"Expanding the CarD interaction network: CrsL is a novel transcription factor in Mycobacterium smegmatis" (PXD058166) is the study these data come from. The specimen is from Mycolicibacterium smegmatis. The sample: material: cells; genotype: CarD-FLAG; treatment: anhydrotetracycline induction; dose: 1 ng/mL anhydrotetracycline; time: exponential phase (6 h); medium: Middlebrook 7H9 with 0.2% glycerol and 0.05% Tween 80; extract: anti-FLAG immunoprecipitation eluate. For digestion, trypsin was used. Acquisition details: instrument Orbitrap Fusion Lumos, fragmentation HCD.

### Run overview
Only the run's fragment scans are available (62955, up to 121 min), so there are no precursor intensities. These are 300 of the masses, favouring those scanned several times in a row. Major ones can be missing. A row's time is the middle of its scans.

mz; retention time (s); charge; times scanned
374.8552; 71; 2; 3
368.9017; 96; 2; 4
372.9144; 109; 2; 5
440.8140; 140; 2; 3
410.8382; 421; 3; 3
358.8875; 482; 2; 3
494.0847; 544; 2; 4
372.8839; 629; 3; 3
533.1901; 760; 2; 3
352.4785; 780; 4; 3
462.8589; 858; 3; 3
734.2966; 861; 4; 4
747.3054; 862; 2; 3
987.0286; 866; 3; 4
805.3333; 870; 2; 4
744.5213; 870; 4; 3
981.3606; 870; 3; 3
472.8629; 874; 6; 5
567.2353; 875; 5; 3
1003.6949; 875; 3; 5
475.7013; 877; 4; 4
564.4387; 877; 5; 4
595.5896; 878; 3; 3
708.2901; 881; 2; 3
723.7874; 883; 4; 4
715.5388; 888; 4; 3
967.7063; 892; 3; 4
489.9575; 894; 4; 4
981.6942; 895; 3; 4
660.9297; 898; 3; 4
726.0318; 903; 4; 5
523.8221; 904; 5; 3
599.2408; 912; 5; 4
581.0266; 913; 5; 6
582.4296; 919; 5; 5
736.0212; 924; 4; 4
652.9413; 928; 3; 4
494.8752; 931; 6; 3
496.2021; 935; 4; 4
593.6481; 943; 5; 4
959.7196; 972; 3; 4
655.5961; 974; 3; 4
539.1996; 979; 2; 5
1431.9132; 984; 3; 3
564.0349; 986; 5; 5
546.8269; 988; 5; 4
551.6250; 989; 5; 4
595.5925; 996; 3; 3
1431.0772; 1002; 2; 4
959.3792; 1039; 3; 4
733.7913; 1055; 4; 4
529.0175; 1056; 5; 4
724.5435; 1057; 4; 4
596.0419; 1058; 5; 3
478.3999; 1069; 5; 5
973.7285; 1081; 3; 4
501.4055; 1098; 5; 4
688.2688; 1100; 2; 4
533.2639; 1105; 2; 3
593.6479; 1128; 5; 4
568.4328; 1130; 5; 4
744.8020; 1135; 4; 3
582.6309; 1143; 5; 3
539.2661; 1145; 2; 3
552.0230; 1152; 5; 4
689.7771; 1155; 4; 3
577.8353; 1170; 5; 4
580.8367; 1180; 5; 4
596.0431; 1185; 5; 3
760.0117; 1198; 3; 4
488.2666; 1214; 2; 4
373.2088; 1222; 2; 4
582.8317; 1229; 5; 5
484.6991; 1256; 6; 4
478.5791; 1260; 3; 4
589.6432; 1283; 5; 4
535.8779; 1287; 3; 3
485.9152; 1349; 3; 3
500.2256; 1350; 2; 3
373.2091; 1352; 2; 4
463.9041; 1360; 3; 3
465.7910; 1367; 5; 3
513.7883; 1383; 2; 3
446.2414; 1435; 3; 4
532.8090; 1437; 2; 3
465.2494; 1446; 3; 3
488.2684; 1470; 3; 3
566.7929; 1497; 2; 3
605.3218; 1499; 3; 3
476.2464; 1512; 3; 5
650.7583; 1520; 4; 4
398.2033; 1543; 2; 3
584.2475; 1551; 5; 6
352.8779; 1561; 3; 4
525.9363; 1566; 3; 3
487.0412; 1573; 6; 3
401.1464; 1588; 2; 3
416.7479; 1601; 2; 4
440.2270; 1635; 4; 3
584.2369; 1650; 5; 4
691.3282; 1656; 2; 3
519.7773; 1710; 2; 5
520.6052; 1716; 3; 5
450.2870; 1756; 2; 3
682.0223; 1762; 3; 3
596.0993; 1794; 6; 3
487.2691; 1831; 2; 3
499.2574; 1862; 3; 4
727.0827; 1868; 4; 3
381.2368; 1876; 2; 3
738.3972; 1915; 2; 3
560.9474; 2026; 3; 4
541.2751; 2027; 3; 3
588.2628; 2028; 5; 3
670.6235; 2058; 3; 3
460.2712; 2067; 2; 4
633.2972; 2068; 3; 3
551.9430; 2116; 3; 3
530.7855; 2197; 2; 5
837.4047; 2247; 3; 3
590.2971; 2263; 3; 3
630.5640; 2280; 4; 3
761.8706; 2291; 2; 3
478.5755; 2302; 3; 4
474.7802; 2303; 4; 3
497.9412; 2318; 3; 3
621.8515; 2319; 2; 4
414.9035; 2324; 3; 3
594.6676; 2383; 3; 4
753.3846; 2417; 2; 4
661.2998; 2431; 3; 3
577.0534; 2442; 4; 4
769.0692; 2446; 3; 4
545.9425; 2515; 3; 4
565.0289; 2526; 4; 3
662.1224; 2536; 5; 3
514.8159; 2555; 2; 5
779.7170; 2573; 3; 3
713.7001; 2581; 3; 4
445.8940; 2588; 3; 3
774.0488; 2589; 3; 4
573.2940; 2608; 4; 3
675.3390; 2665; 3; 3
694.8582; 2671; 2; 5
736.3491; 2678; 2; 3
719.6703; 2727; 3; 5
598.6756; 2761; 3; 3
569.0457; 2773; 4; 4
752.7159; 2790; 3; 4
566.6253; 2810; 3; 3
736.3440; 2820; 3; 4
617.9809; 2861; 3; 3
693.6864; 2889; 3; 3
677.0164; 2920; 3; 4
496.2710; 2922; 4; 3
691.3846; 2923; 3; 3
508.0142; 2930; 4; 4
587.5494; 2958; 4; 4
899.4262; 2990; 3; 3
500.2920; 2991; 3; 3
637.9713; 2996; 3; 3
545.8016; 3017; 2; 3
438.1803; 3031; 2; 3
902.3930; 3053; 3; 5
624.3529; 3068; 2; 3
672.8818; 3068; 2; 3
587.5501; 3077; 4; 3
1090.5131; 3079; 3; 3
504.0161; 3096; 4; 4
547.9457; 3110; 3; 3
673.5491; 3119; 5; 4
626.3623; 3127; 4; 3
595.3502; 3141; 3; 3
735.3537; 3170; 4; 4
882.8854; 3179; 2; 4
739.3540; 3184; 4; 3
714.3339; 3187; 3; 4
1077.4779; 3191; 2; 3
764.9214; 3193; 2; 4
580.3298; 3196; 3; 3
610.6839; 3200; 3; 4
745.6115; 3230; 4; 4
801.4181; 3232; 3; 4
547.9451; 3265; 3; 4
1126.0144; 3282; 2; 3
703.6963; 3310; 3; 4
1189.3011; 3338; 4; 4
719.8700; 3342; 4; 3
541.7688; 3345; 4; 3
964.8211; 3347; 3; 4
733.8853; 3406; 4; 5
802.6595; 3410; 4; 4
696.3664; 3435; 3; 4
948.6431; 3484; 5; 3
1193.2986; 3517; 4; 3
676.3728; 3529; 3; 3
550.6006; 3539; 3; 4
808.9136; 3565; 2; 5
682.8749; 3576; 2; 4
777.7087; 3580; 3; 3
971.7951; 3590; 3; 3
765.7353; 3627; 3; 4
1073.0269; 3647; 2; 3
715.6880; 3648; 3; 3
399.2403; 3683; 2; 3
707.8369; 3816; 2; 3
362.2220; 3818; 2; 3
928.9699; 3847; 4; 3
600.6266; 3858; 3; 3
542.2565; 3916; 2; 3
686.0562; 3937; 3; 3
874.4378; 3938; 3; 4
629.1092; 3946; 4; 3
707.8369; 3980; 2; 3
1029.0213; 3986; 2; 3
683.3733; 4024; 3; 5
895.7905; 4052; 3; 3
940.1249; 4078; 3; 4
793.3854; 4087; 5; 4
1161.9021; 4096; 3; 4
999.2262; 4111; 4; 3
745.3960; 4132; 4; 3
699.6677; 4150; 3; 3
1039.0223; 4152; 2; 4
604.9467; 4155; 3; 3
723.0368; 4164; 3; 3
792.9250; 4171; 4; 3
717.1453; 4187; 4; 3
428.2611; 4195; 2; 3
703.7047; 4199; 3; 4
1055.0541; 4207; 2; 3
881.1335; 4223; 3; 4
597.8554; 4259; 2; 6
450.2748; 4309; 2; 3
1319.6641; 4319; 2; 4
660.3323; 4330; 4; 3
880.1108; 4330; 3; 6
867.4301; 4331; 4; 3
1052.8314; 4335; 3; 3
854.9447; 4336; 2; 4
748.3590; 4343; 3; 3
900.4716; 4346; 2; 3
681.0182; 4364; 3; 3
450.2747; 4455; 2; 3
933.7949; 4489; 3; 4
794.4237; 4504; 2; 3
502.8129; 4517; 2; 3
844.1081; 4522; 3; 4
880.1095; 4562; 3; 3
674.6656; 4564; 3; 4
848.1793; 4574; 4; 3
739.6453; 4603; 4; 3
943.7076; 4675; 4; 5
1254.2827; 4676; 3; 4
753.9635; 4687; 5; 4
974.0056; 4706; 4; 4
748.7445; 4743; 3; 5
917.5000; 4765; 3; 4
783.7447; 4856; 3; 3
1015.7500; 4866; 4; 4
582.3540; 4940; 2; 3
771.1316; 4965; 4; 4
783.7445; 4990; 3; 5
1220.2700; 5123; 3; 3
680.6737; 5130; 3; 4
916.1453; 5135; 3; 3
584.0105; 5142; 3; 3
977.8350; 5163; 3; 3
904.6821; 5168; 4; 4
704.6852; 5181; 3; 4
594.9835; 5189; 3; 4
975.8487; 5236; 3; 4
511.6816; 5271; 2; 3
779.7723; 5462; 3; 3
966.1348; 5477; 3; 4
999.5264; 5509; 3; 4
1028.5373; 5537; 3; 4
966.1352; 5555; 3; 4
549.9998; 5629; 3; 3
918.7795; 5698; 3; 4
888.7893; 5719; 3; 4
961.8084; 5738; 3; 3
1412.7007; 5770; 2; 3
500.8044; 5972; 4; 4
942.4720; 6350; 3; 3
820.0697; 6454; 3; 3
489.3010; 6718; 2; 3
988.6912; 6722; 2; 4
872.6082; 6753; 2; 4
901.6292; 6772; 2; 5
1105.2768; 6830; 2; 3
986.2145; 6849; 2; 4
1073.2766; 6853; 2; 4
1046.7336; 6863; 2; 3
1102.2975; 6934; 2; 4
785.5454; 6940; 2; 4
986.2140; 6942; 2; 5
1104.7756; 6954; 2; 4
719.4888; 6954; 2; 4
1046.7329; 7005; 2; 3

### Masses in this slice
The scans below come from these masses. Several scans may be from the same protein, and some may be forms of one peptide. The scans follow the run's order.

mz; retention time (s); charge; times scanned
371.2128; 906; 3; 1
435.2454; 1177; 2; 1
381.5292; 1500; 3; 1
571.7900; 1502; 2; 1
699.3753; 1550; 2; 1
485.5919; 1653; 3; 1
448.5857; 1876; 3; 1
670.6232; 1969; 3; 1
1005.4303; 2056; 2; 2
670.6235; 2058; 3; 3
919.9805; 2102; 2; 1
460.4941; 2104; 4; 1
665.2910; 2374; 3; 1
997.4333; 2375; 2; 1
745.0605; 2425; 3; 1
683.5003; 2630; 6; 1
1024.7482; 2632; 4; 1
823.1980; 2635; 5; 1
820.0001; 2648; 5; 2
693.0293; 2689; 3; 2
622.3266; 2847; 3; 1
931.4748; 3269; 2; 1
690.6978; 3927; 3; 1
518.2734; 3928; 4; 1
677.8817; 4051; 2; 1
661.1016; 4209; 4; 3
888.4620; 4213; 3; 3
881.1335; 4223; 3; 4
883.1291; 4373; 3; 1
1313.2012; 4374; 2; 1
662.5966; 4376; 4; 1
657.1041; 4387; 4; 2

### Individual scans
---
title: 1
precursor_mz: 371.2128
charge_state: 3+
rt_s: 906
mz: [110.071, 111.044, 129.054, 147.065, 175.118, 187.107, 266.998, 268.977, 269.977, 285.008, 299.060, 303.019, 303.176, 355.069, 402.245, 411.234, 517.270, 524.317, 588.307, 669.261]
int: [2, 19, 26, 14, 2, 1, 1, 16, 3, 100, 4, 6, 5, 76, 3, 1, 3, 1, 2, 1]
Likeliest peptide: NKAPIADVAGR
Conf.: probable, 90%
Source protein: DNA-directed RNA polymerase subunit beta' (rpoC, A0QS66)
Peaks accounted for: y1 175.118, y3 303.176, y4 402.245, b4 411.234, y5 517.270, b5 524.317, y6 588.307

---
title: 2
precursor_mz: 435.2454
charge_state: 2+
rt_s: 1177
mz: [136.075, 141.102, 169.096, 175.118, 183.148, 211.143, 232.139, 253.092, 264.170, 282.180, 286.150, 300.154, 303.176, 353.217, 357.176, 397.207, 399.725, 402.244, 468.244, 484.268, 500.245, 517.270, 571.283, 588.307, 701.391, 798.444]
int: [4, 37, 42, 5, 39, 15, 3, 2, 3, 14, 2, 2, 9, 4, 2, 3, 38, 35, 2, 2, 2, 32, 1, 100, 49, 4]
Against scan 1, this peptide measures about 242.14 Da lighter. Recurring here: that scan's y1, y3, y4, y5 and y6. Moved by the same mass: scan 1's b4 to 169.096 (b2 here), b5 to 282.180 (b3 here).
Likeliest peptide: APIADVAGR
Conf.: confident, 99%
Source protein: DNA-directed RNA polymerase subunit beta' (rpoC, A0QS66)
Peaks accounted for: a2 141.102, b2 169.096, y1 175.118, internal PI-CO 183.148, internal PI 211.143, y2 232.139, b3-H2O 264.170, b3 282.180, y3-NH3 286.150, internal IAD 300.154, y3 303.176, b4 353.217, internal ADVA 357.176, internal PIAD 397.207, y8^2 399.725, y4 402.244, b5 468.244, y5-NH3 500.245, y5 517.270, y6-NH3 571.283, y6 588.307, y7 701.391, y8 798.444

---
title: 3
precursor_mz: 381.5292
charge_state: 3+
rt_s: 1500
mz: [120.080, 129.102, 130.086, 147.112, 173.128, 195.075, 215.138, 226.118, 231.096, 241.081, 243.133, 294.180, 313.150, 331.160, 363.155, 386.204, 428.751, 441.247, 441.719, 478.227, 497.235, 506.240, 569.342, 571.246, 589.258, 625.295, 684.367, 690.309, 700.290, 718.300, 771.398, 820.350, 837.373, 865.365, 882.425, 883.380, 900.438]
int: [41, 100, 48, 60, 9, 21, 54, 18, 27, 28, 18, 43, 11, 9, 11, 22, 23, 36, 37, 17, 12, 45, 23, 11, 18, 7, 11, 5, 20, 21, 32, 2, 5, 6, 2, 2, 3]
Likeliest peptide: LEESDKFFK
Conf.: confident, 99%
Source protein: DNA-directed RNA polymerase subunit beta' (rpoC, A0QS66)
Peaks accounted for: imm(F) 120.080, y1-H2O 129.102, y1-NH3 130.086, y1 147.112, a2 215.138, b2 243.133, y2 294.180, internal SDK-H2O 313.150, internal SDK 331.160, y6^2 386.204, y3 441.247, y7-H2O^2 441.719, internal SDKF 478.227, y8-H2O^2 506.240, y4 569.342, y5 684.367, y6 771.398, y7-H2O 882.425, y7 900.438

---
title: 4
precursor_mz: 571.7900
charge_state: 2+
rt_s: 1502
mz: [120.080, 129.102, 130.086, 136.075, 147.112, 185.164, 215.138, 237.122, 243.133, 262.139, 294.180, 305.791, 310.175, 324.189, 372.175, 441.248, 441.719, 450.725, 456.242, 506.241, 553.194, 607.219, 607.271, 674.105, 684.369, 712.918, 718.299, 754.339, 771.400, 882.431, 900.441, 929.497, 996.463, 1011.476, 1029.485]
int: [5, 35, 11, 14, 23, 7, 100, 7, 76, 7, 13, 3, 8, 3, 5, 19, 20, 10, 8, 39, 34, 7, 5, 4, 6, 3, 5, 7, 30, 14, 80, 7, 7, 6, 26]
Same neutral mass as scan 3, in a different charge state and at about the same time. Shared peaks include scan 3's b2, y1, y2, y3, y5, y6 and y7.
Likeliest peptide: LEESDKFFK
Conf.: confident, 99%
Source protein: DNA-directed RNA polymerase subunit beta' (rpoC, A0QS66)
Peaks accounted for: imm(F) 120.080, y1-H2O 129.102, y1-NH3 130.086, y1 147.112, a2 215.138, b2 243.133, y2 294.180, b3 372.175, y3 441.248, y7-H2O^2 441.719, y7^2 450.725, y8-H2O^2 506.241, y5 684.369, y6 771.400, y7-H2O 882.431, y7 900.441, b8 996.463, y8-H2O 1011.476, y8 1029.485

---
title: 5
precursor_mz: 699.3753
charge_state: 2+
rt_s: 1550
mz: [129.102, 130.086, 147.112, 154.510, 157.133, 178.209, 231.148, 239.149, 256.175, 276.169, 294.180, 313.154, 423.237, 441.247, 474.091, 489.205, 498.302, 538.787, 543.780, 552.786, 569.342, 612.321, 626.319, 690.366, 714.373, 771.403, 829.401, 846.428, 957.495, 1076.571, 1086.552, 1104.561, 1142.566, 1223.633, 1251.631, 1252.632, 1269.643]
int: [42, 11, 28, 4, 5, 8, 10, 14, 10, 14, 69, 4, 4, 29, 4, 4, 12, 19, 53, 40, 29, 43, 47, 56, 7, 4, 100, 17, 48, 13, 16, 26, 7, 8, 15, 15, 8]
Relative to scan 3, the neutral mass is about 255.17 Da heavier. Recurring here: scan 3's y1, y2, y3, y4 and y6. Moved by the same mass: scan 3's b2 to 498.302 (b4 here).
Likeliest peptide: VRLEESDKFFK
Conf.: confident, 99%
Source protein: DNA-directed RNA polymerase subunit beta' (rpoC, A0QS66)
Peaks accounted for: y1-H2O 129.102, y1-NH3 130.086, y1 147.112, b2-NH3 239.149, b2 256.175, y2-H2O 276.169, y2 294.180, y3-H2O 423.237, y3 441.247, b4 498.302, b9-H2O^2 543.780, b9^2 552.786, y4 569.342, b10^2 626.319, parent-H2O^2 690.366, b6 714.373, y6 771.403, b7 829.401, b8 957.495, a9 1076.571, b9-H2O 1086.552, b9 1104.561, y9 1142.566, a10 1223.633, b10 1251.631, b10 iso1 1252.632

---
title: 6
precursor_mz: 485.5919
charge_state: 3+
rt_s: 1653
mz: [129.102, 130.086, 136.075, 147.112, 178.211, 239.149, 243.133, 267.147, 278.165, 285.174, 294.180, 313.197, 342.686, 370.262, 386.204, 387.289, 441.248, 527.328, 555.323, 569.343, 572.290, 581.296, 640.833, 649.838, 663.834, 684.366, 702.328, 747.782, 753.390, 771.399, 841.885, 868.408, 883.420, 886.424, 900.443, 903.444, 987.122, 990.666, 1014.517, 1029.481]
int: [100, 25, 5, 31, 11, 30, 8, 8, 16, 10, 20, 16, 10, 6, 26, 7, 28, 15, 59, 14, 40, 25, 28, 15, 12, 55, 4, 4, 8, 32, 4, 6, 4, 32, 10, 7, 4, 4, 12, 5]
Against scan 5, the neutral mass is about 57.02 Da heavier. The peaks in common include scan 5's y1, y2, y3 and y4. Shifted by that mass: that scan's b2 to 313.197, b4 to 555.323, b6 to 771.399, b7 to 886.424, b8 to 1014.517.
Likeliest peptide: [Carbamidomethyl]-VRLEESDKFFK
Conf.: probable, 90%
Source protein: DNA-directed RNA polymerase subunit beta' (rpoC, A0QS66)
Peaks accounted for: a1 129.102, y1-NH3 130.086, y1 147.112, internal LE 243.133, b4^2 278.165, y4^2 285.174, y2 294.180, b2 313.197, b5^2 342.686, b6^2 386.204, y3 441.248, a4 527.328, b4 555.323, y4 569.343, b9-H2O^2 572.290, b9^2 581.296, y10-H2O^2 640.833, y10^2 649.838, b5 684.366, b6-H2O 753.390, b6 771.399, b7-H2O 868.408, y7-NH3 883.420, b7 886.424, y7 900.443, b8 1014.517, y8 1029.481

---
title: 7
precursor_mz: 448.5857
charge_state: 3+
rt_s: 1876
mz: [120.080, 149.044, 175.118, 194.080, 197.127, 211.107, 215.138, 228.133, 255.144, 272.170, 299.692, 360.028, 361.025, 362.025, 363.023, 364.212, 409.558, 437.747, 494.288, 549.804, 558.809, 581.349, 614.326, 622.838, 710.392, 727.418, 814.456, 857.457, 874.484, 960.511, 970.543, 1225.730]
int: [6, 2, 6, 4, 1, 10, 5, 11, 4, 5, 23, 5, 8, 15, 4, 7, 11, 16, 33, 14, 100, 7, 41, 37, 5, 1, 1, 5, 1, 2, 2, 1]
Likeliest peptide: VQELFEARVPR
Conf.: confident, 99%
Source protein: DNA-directed RNA polymerase subunit beta' (rpoC, A0QS66)
Peaks accounted for: imm(F) 120.080, y1 175.118, internal VP 197.127, b2-NH3 211.107, b2 228.133, y2-NH3 255.144, y2 272.170, y5^2 299.692, y6^2 364.212, y7^2 437.747, y8^2 494.288, y9-H2O^2 549.804, y9^2 558.809, y5-NH3 581.349, y10-NH3^2 614.326, y10^2 622.838, y6-NH3 710.392, y6 727.418, y7-NH3 857.457, y7 874.484, y8-NH3 970.543

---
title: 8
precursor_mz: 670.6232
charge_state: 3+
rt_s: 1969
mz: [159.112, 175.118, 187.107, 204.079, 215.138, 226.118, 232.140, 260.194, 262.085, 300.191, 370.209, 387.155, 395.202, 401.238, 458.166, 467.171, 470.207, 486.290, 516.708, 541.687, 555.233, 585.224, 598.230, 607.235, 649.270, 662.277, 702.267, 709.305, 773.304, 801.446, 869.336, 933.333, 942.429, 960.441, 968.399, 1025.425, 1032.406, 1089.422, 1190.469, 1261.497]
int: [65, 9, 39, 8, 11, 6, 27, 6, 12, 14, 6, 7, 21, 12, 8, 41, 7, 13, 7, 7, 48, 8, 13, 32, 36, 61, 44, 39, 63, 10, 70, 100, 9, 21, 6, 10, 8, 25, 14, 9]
Likeliest peptide: SVLTC[Carbamidomethyl]TSATGVC[Carbamidomethyl]AM[Oxidation]C[Carbamidomethyl]YGR
Conf.: confident, 99%
Source protein: DNA-directed RNA polymerase subunit beta' (rpoC, A0QS66)
Peaks accounted for: a2 159.112, y1 175.118, b2 187.107, internal LT 215.138, y2 232.140, internal TC[Carbamidomethyl] 262.085, b3 300.191, y6^2 387.155, y3 395.202, b4 401.238, y7^2 467.171, y8^2 516.708, y4 555.233, y5 702.267, y6-CH4SO 709.305, y6 773.304, y7-CH4SO 869.336, y7 933.333, b10-H2O 960.441, y8-CH4SO 968.399, y9-CH4SO 1025.425, y8 1032.406, y9 1089.422, y10 1190.469, y11 1261.497

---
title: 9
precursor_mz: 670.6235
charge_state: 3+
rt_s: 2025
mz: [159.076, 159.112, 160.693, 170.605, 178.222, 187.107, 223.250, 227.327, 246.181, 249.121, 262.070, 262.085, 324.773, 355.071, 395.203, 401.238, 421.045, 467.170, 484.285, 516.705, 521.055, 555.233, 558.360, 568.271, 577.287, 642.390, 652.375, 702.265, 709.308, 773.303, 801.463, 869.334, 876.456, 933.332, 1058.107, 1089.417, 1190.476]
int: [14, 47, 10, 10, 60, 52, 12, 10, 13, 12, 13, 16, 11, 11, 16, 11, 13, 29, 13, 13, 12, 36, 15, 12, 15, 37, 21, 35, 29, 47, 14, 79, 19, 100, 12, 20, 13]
The same precursor as scan 8. Recurring here: scan 8's y4, y5, y6, y7, y7^2, y8^2, y9 and y10.
Likeliest peptide: SVLTC[Carbamidomethyl]TSATGVC[Carbamidomethyl]AM[Oxidation]C[Carbamidomethyl]YGR
Conf.: confident, 99%
Source protein: DNA-directed RNA polymerase subunit beta' (rpoC, A0QS66)
Peaks accounted for: internal SA 159.076, a2 159.112, b2 187.107, internal TC[Carbamidomethyl] 262.085, y3 395.203, b4 401.238, y7^2 467.170, y8^2 516.705, y4 555.233, y5 702.265, y6-CH4SO 709.308, y6 773.303, y7-CH4SO 869.334, y7 933.332, y9 1089.417, y10 1190.476

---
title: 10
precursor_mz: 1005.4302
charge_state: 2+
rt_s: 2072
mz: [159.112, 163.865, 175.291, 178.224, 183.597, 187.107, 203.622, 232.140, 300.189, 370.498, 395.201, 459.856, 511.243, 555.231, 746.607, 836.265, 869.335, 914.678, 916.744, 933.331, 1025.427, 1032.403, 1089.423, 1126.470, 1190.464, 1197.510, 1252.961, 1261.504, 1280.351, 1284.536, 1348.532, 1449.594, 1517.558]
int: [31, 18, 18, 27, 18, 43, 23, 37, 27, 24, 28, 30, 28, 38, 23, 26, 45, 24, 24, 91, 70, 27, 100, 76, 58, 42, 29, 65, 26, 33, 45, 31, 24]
The same neutral mass as scan 8, at another charge, but 2 min later. Shared peaks include scan 8's y2, y3, y4, y7, y8, y9, y10 and y11.
Likeliest peptide: SVLTC[Carbamidomethyl]TSATGVC[Carbamidomethyl]AM[Oxidation]C[Carbamidomethyl]YGR
Conf.: confident, 99%
Source protein: DNA-directed RNA polymerase subunit beta' (rpoC, A0QS66)
Peaks accounted for: a2 159.112, b2 187.107, y2 232.140, b3 300.189, y3 395.201, y4 555.231, y7-CH4SO 869.335, y7 933.331, y9-CH4SO 1025.427, y8 1032.403, y9 1089.423, y10-CH4SO 1126.470, y10 1190.464, y11-CH4SO 1197.510, y11 1261.504, y12-CH4SO 1284.536, y12 1348.532, y13 1449.594

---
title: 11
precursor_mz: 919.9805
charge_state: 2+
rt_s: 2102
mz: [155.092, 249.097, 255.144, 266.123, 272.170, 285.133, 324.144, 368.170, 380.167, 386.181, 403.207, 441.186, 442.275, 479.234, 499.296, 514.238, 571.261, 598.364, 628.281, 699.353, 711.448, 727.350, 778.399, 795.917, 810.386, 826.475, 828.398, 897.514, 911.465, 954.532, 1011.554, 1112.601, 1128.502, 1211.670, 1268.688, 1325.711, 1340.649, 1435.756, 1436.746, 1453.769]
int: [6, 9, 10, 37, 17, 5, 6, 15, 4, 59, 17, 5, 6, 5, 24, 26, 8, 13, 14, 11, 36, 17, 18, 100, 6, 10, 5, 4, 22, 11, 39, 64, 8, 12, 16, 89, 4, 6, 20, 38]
Likeliest peptide: TFHQGGVTGGADIVGGLPR
Conf.: confident, 99%
Source protein: DNA-directed RNA polymerase subunit beta' (rpoC, A0QS66)
Peaks accounted for: y2-NH3 255.144, internal HQ 266.123, y2 272.170, internal FH 285.133, b3-H2O 368.170, internal HQGG 380.167, b3 386.181, y4 442.275, y5 499.296, b4 514.238, b5 571.261, y6 598.364, b6 628.281, a7 699.353, y7 711.448, b7 727.350, y17^2 795.917, b8-H2O 810.386, y8 826.475, b8 828.398, y9 897.514, parent-NH3^2 911.465, y10 954.532, y11 1011.554, y12 1112.601, b12 1128.502, y13 1211.670, y14 1268.688, y15 1325.711, b14 1340.649, y16-H2O 1435.756, y16-NH3 1436.746, y16 1453.769

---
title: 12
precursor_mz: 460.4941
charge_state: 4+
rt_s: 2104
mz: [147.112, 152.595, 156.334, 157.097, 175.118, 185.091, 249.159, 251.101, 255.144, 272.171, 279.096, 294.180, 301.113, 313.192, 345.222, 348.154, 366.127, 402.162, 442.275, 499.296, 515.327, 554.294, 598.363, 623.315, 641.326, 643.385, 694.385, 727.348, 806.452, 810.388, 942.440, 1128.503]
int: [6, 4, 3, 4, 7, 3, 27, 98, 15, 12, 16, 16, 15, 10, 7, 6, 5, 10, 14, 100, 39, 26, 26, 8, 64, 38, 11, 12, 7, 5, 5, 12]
The same neutral mass as scan 11, in a different charge state and at about the same time. Shared peaks include scan 11's b7, b12, y2, y4, y5 and y6.
Likeliest peptide: TFHQGGVTGGADIVGGLPR
Conf.: probable, 90%
Source protein: DNA-directed RNA polymerase subunit beta' (rpoC, A0QS66)
Peaks accounted for: y1 175.118, y2-NH3 255.144, y2 272.171, internal GGAD 301.113, y4 442.275, y5 499.296, y6 598.363, b7 727.348, b8-H2O 810.388, b10 942.440, b12 1128.503

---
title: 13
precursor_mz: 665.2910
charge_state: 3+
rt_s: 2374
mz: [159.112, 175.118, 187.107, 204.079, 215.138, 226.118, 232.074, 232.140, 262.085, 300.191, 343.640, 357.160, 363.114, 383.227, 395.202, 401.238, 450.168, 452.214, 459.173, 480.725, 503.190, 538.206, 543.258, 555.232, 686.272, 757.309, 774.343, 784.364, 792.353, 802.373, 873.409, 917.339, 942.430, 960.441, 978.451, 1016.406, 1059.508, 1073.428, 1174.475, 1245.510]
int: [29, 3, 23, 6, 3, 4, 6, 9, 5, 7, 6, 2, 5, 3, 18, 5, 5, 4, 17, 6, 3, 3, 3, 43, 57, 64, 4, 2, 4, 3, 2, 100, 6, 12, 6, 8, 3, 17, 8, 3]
Relative to scan 10, this peptide measures about 15.99 Da lighter. Recurring here: scan 10's b2, b3, y2, y3 and y4. Moved by the same mass: that scan's y7 to 917.339, y8 to 1016.406, y9 to 1073.428, y10 to 1174.475, y11 to 1245.510.
Likeliest peptide: SVLTC[Carbamidomethyl]TSATGVC[Carbamidomethyl]AMC[Carbamidomethyl]YGR
Conf.: confident, 99%
Source protein: DNA-directed RNA polymerase subunit beta' (rpoC, A0QS66)
Peaks accounted for: a2 159.112, y1 175.118, b2 187.107, internal C[Carbamidomethyl]A-CO 204.079, internal LT 215.138, internal C[Carbamidomethyl]A 232.074, y2 232.140, internal TC[Carbamidomethyl] 262.085, b3 300.191, y5^2 343.640, internal C[Carbamidomethyl]AM 363.114, b4-H2O 383.227, y3 395.202, b4 401.238, y7^2 459.173, y4-NH3 538.206, b5-H2O 543.258, y4 555.232, y5 686.272, y6 757.309, b8-H2O 802.373, y7 917.339, b10-H2O 960.441, b10 978.451, y8 1016.406, b11-H2O 1059.508, y9 1073.428, y10 1174.475, y11 1245.510

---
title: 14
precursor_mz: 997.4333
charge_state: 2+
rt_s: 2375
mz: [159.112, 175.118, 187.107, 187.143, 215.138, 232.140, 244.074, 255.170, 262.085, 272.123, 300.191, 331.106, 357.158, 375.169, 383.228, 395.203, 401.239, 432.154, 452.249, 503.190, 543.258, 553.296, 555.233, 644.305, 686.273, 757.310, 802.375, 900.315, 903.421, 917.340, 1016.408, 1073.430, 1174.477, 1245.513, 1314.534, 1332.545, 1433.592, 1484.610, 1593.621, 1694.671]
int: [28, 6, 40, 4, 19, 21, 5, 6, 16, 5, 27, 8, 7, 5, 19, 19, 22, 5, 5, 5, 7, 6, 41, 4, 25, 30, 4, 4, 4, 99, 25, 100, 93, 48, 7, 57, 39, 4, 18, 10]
Same neutral mass as scan 13, in a different charge state and at about the same time. The peaks in common include scan 13's y4, y5, y6, y7, y8, y9, y10 and y11.
Likeliest peptide: SVLTC[Carbamidomethyl]TSATGVC[Carbamidomethyl]AMC[Carbamidomethyl]YGR
Conf.: confident, 99%
Source protein: DNA-directed RNA polymerase subunit beta' (rpoC, A0QS66)
Peaks accounted for: a2 159.112, y1 175.118, b2 187.107, internal LT-CO 187.143, internal LT 215.138, y2 232.140, internal TC[Carbamidomethyl]-H2O 244.074, internal TC[Carbamidomethyl] 262.085, b3 300.191, internal LTC[Carbamidomethyl]-H2O 357.158, internal LTC[Carbamidomethyl] 375.169, b4-H2O 383.228, y3 395.203, b4 401.239, b5-H2O 543.258, y4 555.233, b6-H2O 644.305, y5 686.273, y6 757.310, b8-H2O 802.375, y7-NH3 900.315, b9-H2O 903.421, y7 917.340, y8 1016.408, y9 1073.430, y10 1174.477, y11 1245.513, y12-H2O 1314.534, y12 1332.545, y13 1433.592, y14 1593.621, y15 1694.671

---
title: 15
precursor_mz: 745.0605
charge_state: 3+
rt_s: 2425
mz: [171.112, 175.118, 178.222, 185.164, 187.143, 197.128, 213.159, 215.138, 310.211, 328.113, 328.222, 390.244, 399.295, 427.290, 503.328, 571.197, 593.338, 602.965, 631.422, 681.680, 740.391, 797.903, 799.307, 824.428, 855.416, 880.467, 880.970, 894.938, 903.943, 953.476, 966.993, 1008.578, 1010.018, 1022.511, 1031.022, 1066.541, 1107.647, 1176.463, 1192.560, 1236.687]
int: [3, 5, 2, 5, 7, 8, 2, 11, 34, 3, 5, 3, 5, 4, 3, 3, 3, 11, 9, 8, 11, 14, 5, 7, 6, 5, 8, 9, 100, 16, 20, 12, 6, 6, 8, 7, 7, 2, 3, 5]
Likeliest peptide: ITIVPDDGGEEVVYDKLSKR
Conf.: confident, 99%
Source protein: DNA-directed RNA polymerase subunit beta' (rpoC, A0QS66)
Peaks accounted for: y1 175.118, internal IV-CO 185.164, a2 187.143, b2-H2O 197.128, internal IV 213.159, b2 215.138, b3-H2O 310.211, internal PDD 328.113, b3 328.222, y3 390.244, a4 399.295, b4 427.290, y4 503.328, internal PDDGGE 571.197, y5 631.422, y13^2 740.391, y14^2 797.903, y15^2 855.416, y16-H2O^2 894.938, y16^2 903.943, y17^2 953.476, y8 1008.578, y18^2 1010.018, y9 1107.647, y10 1236.687

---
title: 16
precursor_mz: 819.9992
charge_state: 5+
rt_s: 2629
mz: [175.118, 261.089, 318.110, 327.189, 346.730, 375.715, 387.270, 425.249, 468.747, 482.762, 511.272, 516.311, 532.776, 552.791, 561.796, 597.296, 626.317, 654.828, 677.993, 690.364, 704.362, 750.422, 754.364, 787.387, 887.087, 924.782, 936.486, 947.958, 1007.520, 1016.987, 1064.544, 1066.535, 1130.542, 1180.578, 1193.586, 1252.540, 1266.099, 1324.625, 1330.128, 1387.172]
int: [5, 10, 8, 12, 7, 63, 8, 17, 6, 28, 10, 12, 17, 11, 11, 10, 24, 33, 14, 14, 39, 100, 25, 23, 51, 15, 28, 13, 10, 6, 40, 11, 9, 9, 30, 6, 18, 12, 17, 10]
Likeliest peptide: LRVITHEDGTEGVLSDGDHVEVGDQLMEGAADPHEVLR
Conf.: confident, 99%
Source protein: DNA-directed RNA polymerase subunit beta' (rpoC, A0QS66)
Peaks accounted for: y1 175.118, internal ME 261.089, internal MEG 318.110, y5^2 327.189, y6^2 375.715, y3 387.270, b7^2 425.249, y8^2 468.747, b8^2 482.762, b9^2 511.272, y4 516.311, y10^2 532.776, b10-H2O^2 552.791, b10^2 561.796, y11^2 597.296, b11^2 626.317, b12^2 654.828, b19^3 677.993, b13^2 704.362, y6 750.422, b25^3 887.087, b26^3 924.782, y8 936.486, b18^2 947.958, y9 1007.520, y10 1064.544, b21^2 1130.542, y11 1193.586, b24^2 1266.099, y12 1324.625, b25^2 1330.128

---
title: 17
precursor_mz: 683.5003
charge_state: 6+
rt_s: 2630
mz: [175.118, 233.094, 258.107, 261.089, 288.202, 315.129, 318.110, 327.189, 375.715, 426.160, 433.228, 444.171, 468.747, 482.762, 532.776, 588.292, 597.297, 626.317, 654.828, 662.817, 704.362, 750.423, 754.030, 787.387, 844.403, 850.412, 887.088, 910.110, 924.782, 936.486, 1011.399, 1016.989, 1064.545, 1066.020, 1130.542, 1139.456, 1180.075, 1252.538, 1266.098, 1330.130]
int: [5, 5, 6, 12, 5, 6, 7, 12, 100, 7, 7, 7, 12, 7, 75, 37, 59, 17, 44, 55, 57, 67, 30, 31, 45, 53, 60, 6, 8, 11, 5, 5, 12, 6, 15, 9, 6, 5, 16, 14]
Same neutral mass as scan 16, at another charge and at about the same time. The peaks in common include that scan's y5^2, y6, y6^2, y8, y8^2, y10, y10^2 and y11^2.
Likeliest peptide: LRVITHEDGTEGVLSDGDHVEVGDQLMEGAADPHEVLR
Conf.: probable, 90%
Source protein: DNA-directed RNA polymerase subunit beta' (rpoC, A0QS66)
Peaks accounted for: y1 175.118, internal ME-CO 233.094, internal EGA 258.107, internal ME 261.089, y2 288.202, internal GAAD 315.129, internal MEG 318.110, y5^2 327.189, y6^2 375.715, y7^2 433.228, y8^2 468.747, b8^2 482.762, y10^2 532.776, y11-H2O^2 588.292, y11^2 597.297, b11^2 626.317, b12^2 654.828, y12^2 662.817, b13^2 704.362, y6 750.423, b21^3 754.030, b24^3 844.403, b25^3 887.088, b26^3 924.782, y8 936.486, y10 1064.545, b20^2 1066.020, b21^2 1130.542, b22^2 1180.075, b24^2 1266.098, b25^2 1330.130

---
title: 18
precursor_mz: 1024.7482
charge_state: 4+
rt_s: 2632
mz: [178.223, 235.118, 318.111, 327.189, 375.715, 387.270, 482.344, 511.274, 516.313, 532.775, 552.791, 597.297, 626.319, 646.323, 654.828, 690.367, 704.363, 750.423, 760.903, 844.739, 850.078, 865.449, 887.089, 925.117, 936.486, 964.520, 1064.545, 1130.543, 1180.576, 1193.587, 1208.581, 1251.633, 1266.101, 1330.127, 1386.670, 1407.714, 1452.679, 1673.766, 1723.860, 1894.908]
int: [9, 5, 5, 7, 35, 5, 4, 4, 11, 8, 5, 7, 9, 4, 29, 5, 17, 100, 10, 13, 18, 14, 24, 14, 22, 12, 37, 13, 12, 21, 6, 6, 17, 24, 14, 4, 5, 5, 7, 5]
The same neutral mass as scan 16, at another charge and at about the same time. Shared peaks include scan 16's y5^2, y6, y6^2, y8, y10, y10^2, y11 and y11^2.
Likeliest peptide: LRVITHEDGTEGVLSDGDHVEVGDQLMEGAADPHEVLR
Conf.: confident, 99%
Source protein: DNA-directed RNA polymerase subunit beta' (rpoC, A0QS66)
Peaks accounted for: internal PH 235.118, internal MEG 318.111, y5^2 327.189, y6^2 375.715, y3 387.270, b4 482.344, b9^2 511.274, y4 516.313, y10^2 532.775, b10-H2O^2 552.791, y11^2 597.297, b11^2 626.319, b12^2 654.828, b13^2 704.363, y6 750.423, b14^2 760.903, y7 865.449, b25^3 887.089, y8 936.486, b8 964.520, y10 1064.545, b21^2 1130.543, y11 1193.587, b23^2 1208.581, b11 1251.633, b24^2 1266.101, b25^2 1330.127, b26^2 1386.670, b13 1407.714, b32^2 1673.766, b18 1894.908

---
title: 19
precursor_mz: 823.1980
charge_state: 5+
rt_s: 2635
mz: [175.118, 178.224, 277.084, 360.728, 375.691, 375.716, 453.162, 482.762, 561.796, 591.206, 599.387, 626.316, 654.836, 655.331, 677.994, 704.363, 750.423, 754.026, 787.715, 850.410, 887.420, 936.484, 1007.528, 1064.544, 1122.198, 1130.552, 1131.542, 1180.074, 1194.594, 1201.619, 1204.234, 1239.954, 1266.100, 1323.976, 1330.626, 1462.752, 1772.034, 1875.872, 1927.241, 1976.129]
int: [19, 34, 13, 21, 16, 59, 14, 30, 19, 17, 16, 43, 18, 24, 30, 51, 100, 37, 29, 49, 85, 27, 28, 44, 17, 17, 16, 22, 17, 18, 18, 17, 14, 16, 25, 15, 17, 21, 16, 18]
Against scan 18, the neutral mass is about 15.99 Da heavier. Shared peaks include scan 18's b11^2, b13^2, b24^2, y6, y6^2, y8 and y10.
Likeliest peptide: LRVITHEDGTEGVLSDGDHVEVGDQLM[Oxidation]EGAADPHEVLR
Conf.: probable, 90%
Source protein: DNA-directed RNA polymerase subunit beta' (rpoC, A0QS66)
Peaks accounted for: y1 175.118, internal M[Oxidation]E 277.084, b6^2 360.728, y6^2 375.716, b8^2 482.762, b10^2 561.796, b11^2 626.316, b19^3 677.994, b13^2 704.363, y6 750.423, b21^3 754.026, y8 936.484, y9 1007.528, y10 1064.544, b22^2 1180.074, b24^2 1266.100

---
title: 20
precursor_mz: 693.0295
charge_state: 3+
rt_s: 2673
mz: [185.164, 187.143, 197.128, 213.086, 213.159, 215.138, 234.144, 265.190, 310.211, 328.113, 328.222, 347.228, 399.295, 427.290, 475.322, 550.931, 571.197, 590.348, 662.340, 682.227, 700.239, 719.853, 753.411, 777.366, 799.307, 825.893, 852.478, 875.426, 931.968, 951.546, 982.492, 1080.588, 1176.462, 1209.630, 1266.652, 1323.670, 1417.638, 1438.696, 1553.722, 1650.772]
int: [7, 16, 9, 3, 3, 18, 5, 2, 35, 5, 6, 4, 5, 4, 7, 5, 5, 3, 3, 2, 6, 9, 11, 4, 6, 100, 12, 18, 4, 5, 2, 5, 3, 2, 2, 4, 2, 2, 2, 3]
Against scan 15, this peptide measures about 156.09 Da lighter. Shared peaks include that scan's b2, b3 and b4. Moved by the same mass: that scan's y4 to 347.228 (y3 here), y5 to 475.322 (y4 here), y8 to 852.478 (y7 here), y9 to 951.546 (y8 here), y10 to 1080.588 (y9 here).
Likeliest peptide: ITIVPDDGGEEVVYDKLSK
Conf.: confident, 99%
Source protein: DNA-directed RNA polymerase subunit beta' (rpoC, A0QS66)
Peaks accounted for: internal IV-CO 185.164, a2 187.143, b2-H2O 197.128, internal PD 213.086, internal IV 213.159, b2 215.138, y2 234.144, b3-H2O 310.211, internal PDD 328.113, b3 328.222, y3 347.228, a4 399.295, b4 427.290, y4 475.322, internal PDDGGE 571.197, y5 590.348, y12^2 662.340, y13^2 719.853, y6 753.411, y14^2 777.366, y15^2 825.893, y7 852.478, y16^2 875.426, y17^2 931.968, y8 951.546, y18^2 982.492, y9 1080.588, y10 1209.630, y11 1266.652, y12 1323.670, y13 1438.696, y14 1553.722, y15 1650.772

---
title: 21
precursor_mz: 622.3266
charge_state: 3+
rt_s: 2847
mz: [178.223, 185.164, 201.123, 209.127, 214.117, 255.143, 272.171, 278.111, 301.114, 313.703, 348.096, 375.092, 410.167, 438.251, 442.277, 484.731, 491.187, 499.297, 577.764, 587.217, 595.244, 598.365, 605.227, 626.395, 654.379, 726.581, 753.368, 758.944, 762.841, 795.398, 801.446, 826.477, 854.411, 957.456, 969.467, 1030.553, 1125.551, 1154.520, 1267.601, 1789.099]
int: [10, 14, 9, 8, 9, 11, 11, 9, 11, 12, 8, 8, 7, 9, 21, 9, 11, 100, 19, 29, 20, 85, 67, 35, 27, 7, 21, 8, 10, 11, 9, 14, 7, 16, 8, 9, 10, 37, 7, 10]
Compared with scan 12, the neutral mass is about 26.01 Da heavier. Shared peaks include that scan's y2, y4, y5 and y6. Shifted by that mass: scan 12's b7 to 753.368, b12 to 1154.520.
Likeliest peptide: [Delta:H(2)C(2)]-TFHQGGVTGGADIVGGLPR
Conf.: possible, 50%
Close rivals: another sequence or form - possible, 50%
Source protein: DNA-directed RNA polymerase subunit beta' (rpoC, A0QS66), if the peptide is right
Peaks accounted for: internal VT 201.123, internal GGV 214.117, y2-NH3 255.143, y2 272.171, internal GGAD 301.114, y4 442.277, b10^2 484.731, y5 499.297, b12^2 577.764, y6 598.365, b7 753.368, y8 826.477, b8 854.411, b12 1154.520, b13 1267.601

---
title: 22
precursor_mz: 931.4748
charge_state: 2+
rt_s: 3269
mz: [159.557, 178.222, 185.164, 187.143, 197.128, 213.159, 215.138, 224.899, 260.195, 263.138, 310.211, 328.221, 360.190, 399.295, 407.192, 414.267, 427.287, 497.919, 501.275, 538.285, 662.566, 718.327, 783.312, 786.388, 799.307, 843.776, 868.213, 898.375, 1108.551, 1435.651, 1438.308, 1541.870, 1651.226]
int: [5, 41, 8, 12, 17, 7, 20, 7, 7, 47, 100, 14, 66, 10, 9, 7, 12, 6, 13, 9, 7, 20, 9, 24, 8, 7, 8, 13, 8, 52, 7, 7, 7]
Relative to scan 20, this peptide measures about 215.13 Da lighter. The peaks in common include that scan's b2, b3 and b4. Moved by the same mass, divided by the ion's charge: that scan's y4 to 260.195 (y2 here), y6 to 538.285 (y4 here), y12 to 1108.551 (y10 here), y15 to 1435.651 (y13 here), y15^2 to 718.327 (y13^2 here).
Likeliest peptide: ITIVPDDGGEEVVYDKL
Conf.: probable, 90%
Source protein: DNA-directed RNA polymerase subunit beta' (rpoC, A0QS66)
Peaks accounted for: internal IV-CO 185.164, a2 187.143, b2-H2O 197.128, internal IV 213.159, b2 215.138, y2 260.195, internal VY 263.138, b3-H2O 310.211, b3 328.221, a4 399.295, internal YDK 407.192, b4 427.287, y4 538.285, y13^2 718.327, y10 1108.551, y13 1435.651

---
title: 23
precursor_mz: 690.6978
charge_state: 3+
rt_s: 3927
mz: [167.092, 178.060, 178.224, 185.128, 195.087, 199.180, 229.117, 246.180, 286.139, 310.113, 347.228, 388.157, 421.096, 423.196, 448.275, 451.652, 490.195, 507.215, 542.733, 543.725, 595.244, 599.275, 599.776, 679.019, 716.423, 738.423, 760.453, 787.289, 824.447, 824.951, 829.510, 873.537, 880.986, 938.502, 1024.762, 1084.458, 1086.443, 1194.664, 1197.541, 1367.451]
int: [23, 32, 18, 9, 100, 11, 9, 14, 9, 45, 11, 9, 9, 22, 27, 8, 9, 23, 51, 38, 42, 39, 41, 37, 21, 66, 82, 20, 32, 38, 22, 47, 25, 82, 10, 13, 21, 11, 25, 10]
Likeliest peptide: GHDLGDPAIDALLAAGITTVK and a sodium ion in place of a proton (+21.982 Da), position not fixed by the fragments
Conf.: probable, 90%
Source protein: DNA-directed RNA polymerase subunit beta' (rpoC, A0QS66)
Peaks accounted for: a2 167.092, internal AI 185.128, b2 195.087, internal DL 229.117, y2 246.180, internal DLG 286.139, b3 310.113, y3 347.228, b4 423.196, y4 448.275, b10^2 507.215, b11^2 542.733, b6 595.244, b12^2 599.275, b12^2 iso1 599.776, y15^2 738.423, y8 760.453, y17^2 824.447, y17^2 iso1 824.951, y9 873.537, y18^2 880.986, y19^2 938.502, b11 1084.458, y12 1194.664, b12 1197.541

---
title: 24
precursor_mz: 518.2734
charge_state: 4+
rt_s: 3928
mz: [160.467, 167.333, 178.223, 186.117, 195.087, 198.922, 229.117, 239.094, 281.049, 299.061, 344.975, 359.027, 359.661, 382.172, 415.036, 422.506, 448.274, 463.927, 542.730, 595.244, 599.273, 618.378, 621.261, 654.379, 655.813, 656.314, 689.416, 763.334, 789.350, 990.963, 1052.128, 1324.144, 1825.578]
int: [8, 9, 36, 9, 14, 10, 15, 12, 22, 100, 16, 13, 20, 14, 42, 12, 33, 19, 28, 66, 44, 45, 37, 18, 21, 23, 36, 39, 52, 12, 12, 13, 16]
Likeliest peptide: GHDLGDPAIDALLAAGITTVK with a sodium ion in place of a proton (+21.982 Da) (unlocalised)
Conf.: possible, 40%
Close rivals: another sequence or form - possible, 60%
Source protein: DNA-directed RNA polymerase subunit beta' (rpoC, A0QS66), if the peptide is right
Peaks accounted for: b2 195.087, internal DL 229.117, b8^2 382.172, y4 448.274, b11^2 542.730, b6 595.244, b12^2 599.273, y6 618.378, y13^2 654.379, b13^2 655.813, b13^2 iso1 656.314, y7 689.416, b8 763.334

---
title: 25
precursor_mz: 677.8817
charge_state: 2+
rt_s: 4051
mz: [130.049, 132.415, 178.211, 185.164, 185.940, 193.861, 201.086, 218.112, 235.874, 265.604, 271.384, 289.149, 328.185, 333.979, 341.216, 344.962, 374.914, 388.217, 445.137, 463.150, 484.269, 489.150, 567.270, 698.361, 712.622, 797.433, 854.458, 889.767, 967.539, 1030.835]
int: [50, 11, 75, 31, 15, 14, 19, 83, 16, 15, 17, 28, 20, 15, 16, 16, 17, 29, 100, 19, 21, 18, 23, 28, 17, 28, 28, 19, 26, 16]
Likeliest peptide: LVDIGEAVGIVAAQ
Conf.: confident, 99%
Source protein: DNA-directed RNA polymerase subunit beta' (rpoC, A0QS66)
Peaks accounted for: y1-NH3 130.049, a2 185.164, y2-NH3 201.086, y2 218.112, y3 289.149, b3 328.185, internal AVGI 341.216, y4 388.217, y5-NH3 484.269, b7 698.361, b8 797.433, b9 854.458, b10 967.539

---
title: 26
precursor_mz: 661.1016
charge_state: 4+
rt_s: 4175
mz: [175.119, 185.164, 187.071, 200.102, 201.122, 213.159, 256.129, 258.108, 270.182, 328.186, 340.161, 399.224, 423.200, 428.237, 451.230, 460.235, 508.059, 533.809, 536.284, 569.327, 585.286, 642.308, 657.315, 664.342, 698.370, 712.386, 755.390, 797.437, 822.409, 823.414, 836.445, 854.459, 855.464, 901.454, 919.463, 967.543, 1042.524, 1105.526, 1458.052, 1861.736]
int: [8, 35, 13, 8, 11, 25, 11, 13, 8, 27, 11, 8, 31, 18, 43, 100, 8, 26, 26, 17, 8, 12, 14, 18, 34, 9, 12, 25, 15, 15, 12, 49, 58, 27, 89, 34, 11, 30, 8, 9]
Against scan 25, this peptide measures about 1286.63 Da heavier. Shared peaks include that scan's b3, b7, b8, b9 and b10.
Likeliest peptide: LVDIGEAVGIVAAQSIGEPGTQLTM[Oxidation]R
Conf.: confident, 99%
Source protein: DNA-directed RNA polymerase subunit beta' (rpoC, A0QS66)
Peaks accounted for: y1 175.119, a2 185.164, internal GE 187.071, internal AQ 200.102, internal SI 201.122, b2 213.159, internal PGT 256.129, internal GEA 258.108, internal VGI 270.182, b3 328.186, y3 423.200, y8-CH4SO^2 428.237, y8-H2O^2 451.230, y8^2 460.235, y4 536.284, y5 664.342, b7 698.370, b8 797.437, y7 822.409, y7 iso1 823.414, b9-H2O 836.445, b9 854.459, y8-CH4SO 855.464, y8-H2O 901.454, y8 919.463, b10 967.543, y10 1105.526

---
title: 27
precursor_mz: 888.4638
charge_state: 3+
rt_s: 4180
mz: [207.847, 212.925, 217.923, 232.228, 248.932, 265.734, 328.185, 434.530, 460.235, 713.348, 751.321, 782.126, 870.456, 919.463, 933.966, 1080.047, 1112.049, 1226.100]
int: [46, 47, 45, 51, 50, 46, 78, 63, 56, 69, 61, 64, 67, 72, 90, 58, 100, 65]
Likeliest peptide: LVDIGEAVGIVAAQSIGEPGTQLTM[Oxidation]R + a sodium ion in place of a proton (+21.982 Da) (site open)
Conf.: unlikely, 25%
Close rivals: LVDIGEAVGIVAAQSIGEP[Oxidation]GTQLTMR plus a sodium ion in place of a proton (+21.982 Da), site not determined - unlikely, 15%; another sequence or form - possible, 60%
The peaks do not settle the modification site.
Source protein: DNA-directed RNA polymerase subunit beta' (rpoC, A0QS66), if the peptide is right
Fragments explained for the first candidate: b3 328.185, y8^2 460.235, y8 919.463, y18^2 933.966, y22-CH4SO^2 1080.047, y22^2 1112.049, y24^2 1226.100

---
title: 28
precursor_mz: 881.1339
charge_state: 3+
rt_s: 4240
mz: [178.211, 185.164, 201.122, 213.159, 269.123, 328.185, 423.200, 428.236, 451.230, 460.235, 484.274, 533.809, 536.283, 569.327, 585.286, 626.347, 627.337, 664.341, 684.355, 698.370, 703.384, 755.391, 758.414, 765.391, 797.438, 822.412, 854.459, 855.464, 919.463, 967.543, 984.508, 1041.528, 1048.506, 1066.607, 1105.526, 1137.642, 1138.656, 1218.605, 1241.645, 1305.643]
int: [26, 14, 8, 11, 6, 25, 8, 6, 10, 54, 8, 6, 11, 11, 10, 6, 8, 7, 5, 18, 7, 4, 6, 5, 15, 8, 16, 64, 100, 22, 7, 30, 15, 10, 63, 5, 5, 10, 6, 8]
Same neutral mass as scan 26, at another charge. Shared peaks include scan 26's b10, y3, y4, y5, y7, y8, y8^2 and y10.
Likeliest peptide: LVDIGEAVGIVAAQSIGEPGTQLTM[Oxidation]R
Conf.: confident, 99%
Source protein: DNA-directed RNA polymerase subunit beta' (rpoC, A0QS66)
Peaks accounted for: a2 185.164, internal SI 201.122, b2 213.159, b3 328.185, y3 423.200, y8-CH4SO^2 428.236, y8-H2O^2 451.230, y8^2 460.235, y4 536.283, b6 627.337, y5 664.341, b7 698.370, y7-CH4SO 758.414, y6 765.391, b8 797.438, y7 822.412, b9 854.459, y8-CH4SO 855.464, y8 919.463, b10 967.543, y9-CH4SO 984.508, y10-CH4SO 1041.528, y9 1048.506, b11 1066.607, y10 1105.526, b12 1137.642, y11 1218.605, y12-CH4SO 1241.645, y12 1305.643

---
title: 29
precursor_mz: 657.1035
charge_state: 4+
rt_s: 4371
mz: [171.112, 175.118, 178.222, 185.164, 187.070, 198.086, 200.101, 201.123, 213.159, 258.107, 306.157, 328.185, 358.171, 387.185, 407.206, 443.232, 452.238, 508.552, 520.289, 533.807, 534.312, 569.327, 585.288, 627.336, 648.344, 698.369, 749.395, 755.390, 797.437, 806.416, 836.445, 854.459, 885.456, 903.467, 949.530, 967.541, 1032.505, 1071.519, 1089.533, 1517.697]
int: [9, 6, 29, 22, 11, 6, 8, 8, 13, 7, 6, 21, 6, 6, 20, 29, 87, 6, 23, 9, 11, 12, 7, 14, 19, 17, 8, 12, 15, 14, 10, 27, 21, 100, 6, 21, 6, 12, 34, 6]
Relative to scan 26, this peptide measures about 15.99 Da lighter. The peaks in common include scan 26's b2, b3, b7, b8, b9, b10 and y1. Shifted by that mass: that scan's y3 to 407.206, y4 to 520.289, y5 to 648.344, y7 to 806.416, y8 to 903.467.
Likeliest peptide: LVDIGEAVGIVAAQSIGEPGTQLTMR
Conf.: confident, 99%
Source protein: DNA-directed RNA polymerase subunit beta' (rpoC, A0QS66)
Peaks accounted for: internal IG 171.112, y1 175.118, a2 185.164, internal GE 187.070, internal AQ 200.101, internal SI 201.123, b2 213.159, internal GEA 258.107, y2 306.157, b3 328.185, internal AAQS 358.171, internal SIGE 387.185, y3 407.206, y8-H2O^2 443.232, y8^2 452.238, y4 520.289, b6 627.336, y5 648.344, b7 698.369, y6 749.395, b8 797.437, y7 806.416, b9-H2O 836.445, b9 854.459, y8-H2O 885.456, y8 903.467, b10-H2O 949.530, b10 967.541, y9 1032.505, y10-H2O 1071.519, y10 1089.533

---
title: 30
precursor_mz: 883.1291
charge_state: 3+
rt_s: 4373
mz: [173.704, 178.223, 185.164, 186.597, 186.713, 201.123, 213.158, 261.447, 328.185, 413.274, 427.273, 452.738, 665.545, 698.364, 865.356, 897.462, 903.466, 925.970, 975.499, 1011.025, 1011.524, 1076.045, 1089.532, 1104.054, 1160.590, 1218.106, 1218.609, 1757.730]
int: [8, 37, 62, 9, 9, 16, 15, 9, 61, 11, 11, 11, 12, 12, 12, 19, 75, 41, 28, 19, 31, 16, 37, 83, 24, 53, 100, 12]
Likeliest peptide: LVDIGEAVGIVAAQSIGEPGTQLTMR with a sodium ion in place of a proton (+21.982 Da) (unlocalised)
Conf.: possible, 40%
Close rivals: another sequence or form - possible, 60%
Source protein: DNA-directed RNA polymerase subunit beta' (rpoC, A0QS66), if the peptide is right
Peaks accounted for: a2 185.164, internal SI 201.123, b2 213.158, b3 328.185, b7 698.364, y17^2 897.462, y8 903.466, y18^2 925.970, y19^2 975.499, y20^2 1011.025, y20^2 iso1 1011.524, y22^2 1104.054, y23^2 1160.590, y24^2 1218.106, y24^2 iso1 1218.609

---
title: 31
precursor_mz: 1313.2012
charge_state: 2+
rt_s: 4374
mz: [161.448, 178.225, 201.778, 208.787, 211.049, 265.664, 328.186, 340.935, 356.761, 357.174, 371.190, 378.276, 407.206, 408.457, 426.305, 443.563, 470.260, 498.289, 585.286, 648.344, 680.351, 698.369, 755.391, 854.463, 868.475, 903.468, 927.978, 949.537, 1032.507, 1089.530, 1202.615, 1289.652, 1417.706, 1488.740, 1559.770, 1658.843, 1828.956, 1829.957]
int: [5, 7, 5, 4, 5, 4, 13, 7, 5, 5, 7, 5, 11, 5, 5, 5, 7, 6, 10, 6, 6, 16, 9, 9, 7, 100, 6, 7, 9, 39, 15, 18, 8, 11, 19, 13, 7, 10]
The same neutral mass as scan 29, in a different charge state and at about the same time. The peaks in common include that scan's b3, b7, b9, y3, y5, y8, y9 and y10.
Likeliest peptide: LVDIGEAVGIVAAQSIGEPGTQLTMR
Conf.: confident, 99%
Source protein: DNA-directed RNA polymerase subunit beta' (rpoC, A0QS66)
Peaks accounted for: b3 328.186, internal GEAV 357.174, internal IGEA 371.190, y3 407.206, b5 498.289, y5 648.344, b7-H2O 680.351, b7 698.369, b9 854.463, y8 903.468, b10-H2O 949.537, y9 1032.507, y10 1089.530, y11 1202.615, y12 1289.652, y13 1417.706, y14 1488.740, y15 1559.770, y16 1658.843, y18 1828.956, y18 iso1 1829.957

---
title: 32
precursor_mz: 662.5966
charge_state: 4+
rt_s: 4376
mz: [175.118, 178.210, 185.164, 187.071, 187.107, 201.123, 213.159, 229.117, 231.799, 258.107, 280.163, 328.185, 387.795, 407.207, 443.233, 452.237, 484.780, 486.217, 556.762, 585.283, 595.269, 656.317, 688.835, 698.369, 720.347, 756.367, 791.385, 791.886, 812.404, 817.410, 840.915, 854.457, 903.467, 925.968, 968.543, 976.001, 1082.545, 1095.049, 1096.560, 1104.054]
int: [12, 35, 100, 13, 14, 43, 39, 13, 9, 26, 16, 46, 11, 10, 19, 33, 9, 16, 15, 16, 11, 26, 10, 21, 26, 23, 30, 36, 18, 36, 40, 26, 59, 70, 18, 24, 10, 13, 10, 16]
Against scan 31, the neutral mass is about 21.97 Da heavier. The peaks in common include scan 31's b3, b7, b9, y3 and y8.
Likeliest peptide: LVDIGEAVGIVAAQSIGEPGTQLTMR plus a sodium ion in place of a proton (+21.982 Da), site not determined
Conf.: probable, 90%
Source protein: DNA-directed RNA polymerase subunit beta' (rpoC, A0QS66)
Peaks accounted for: y1 175.118, a2 185.164, internal GE 187.071, internal SI 201.123, b2 213.159, internal DI 229.117, internal GEA 258.107, b3 328.185, y3 407.207, y8-H2O^2 443.233, y8^2 452.237, y12^2 656.317, b7 698.369, y13^2 720.347, y15^2 791.385, y15^2 iso1 791.886, y16^2 840.915, b9 854.457, y8 903.467, y18^2 925.968, y22-H2O^2 1095.049, y22^2 1104.054

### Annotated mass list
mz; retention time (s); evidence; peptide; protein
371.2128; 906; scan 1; NKAPIADVAGR; rpoC
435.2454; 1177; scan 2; APIADVAGR; rpoC
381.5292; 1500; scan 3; LEESDKFFK; rpoC
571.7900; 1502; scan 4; LEESDKFFK; rpoC
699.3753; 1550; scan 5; VRLEESDKFFK; rpoC
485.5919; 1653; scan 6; [Carbamidomethyl]-VRLEESDKFFK; rpoC
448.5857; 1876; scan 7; VQELFEARVPR; rpoC
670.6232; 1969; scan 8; SVLTC[Carbamidomethyl]TSATGVC[Carbamidomethyl]AM[Oxidation]C[Carbamidomethyl]YGR; rpoC
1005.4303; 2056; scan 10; SVLTC[Carbamidomethyl]TSATGVC[Carbamidomethyl]AM[Oxidation]C[Carbamidomethyl]YGR; rpoC
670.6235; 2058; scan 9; SVLTC[Carbamidomethyl]TSATGVC[Carbamidomethyl]AM[Oxidation]C[Carbamidomethyl]YGR; rpoC
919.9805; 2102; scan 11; TFHQGGVTGGADIVGGLPR; rpoC
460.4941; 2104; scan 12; TFHQGGVTGGADIVGGLPR; rpoC
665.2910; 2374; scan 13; SVLTC[Carbamidomethyl]TSATGVC[Carbamidomethyl]AMC[Carbamidomethyl]YGR; rpoC
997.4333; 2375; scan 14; SVLTC[Carbamidomethyl]TSATGVC[Carbamidomethyl]AMC[Carbamidomethyl]YGR; rpoC
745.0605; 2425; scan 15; ITIVPDDGGEEVVYDKLSKR; rpoC
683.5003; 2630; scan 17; LRVITHEDGTEGVLSDGDHVEVGDQLMEGAADPHEVLR; rpoC
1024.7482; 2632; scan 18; LRVITHEDGTEGVLSDGDHVEVGDQLMEGAADPHEVLR; rpoC
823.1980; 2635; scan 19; LRVITHEDGTEGVLSDGDHVEVGDQLM[Oxidation]EGAADPHEVLR; rpoC
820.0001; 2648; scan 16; LRVITHEDGTEGVLSDGDHVEVGDQLMEGAADPHEVLR; rpoC
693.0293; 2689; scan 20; ITIVPDDGGEEVVYDKLSK; rpoC
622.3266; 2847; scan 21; [Delta:H(2)C(2)]-TFHQGGVTGGADIVGGLPR (uncertain); rpoC, if the peptide is right
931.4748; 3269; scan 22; ITIVPDDGGEEVVYDKL; rpoC
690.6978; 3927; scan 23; GHDLGDPAIDALLAAGITTVK plus a sodium ion in place of a proton (+21.982 Da), site not determined; rpoC
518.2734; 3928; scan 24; GHDLGDPAIDALLAAGITTVK, carrying a sodium ion in place of a proton (+21.982 Da) at an undetermined site (only a guess); rpoC, if the peptide is right
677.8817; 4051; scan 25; LVDIGEAVGIVAAQ; rpoC
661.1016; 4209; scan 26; LVDIGEAVGIVAAQSIGEPGTQLTM[Oxidation]R; rpoC
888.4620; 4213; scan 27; LVDIGEAVGIVAAQSIGEPGTQLTM[Oxidation]R with a sodium ion in place of a proton (+21.982 Da); the site is not settled (only a guess); rpoC, if the peptide is right
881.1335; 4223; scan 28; LVDIGEAVGIVAAQSIGEPGTQLTM[Oxidation]R; rpoC
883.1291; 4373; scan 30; LVDIGEAVGIVAAQSIGEPGTQLTMR, carrying a sodium ion in place of a proton (+21.982 Da) at an undetermined site (only a guess); rpoC, if the peptide is right
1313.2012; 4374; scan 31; LVDIGEAVGIVAAQSIGEPGTQLTMR; rpoC
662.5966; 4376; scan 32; LVDIGEAVGIVAAQSIGEPGTQLTMR + a sodium ion in place of a proton (+21.982 Da) (site open); rpoC
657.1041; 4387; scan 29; LVDIGEAVGIVAAQSIGEPGTQLTMR; rpoC

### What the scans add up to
- Scans 1, 2, 3, 4, 5, 6, 7, 8, 9, 10, 11, 12, 13, 14, 15, 16, 17, 18, 19, 20, 22, 23, 25, 26, 28, 29, 31 and 32: 14 peptides of DNA-directed RNA polymerase subunit beta' (rpoC, A0QS66). These scans cover residues 940-960, 963-980, 987-1084 and 1087-1124 of its 1317 residues. Scans 21, 24, 27 and 30 may belong here too.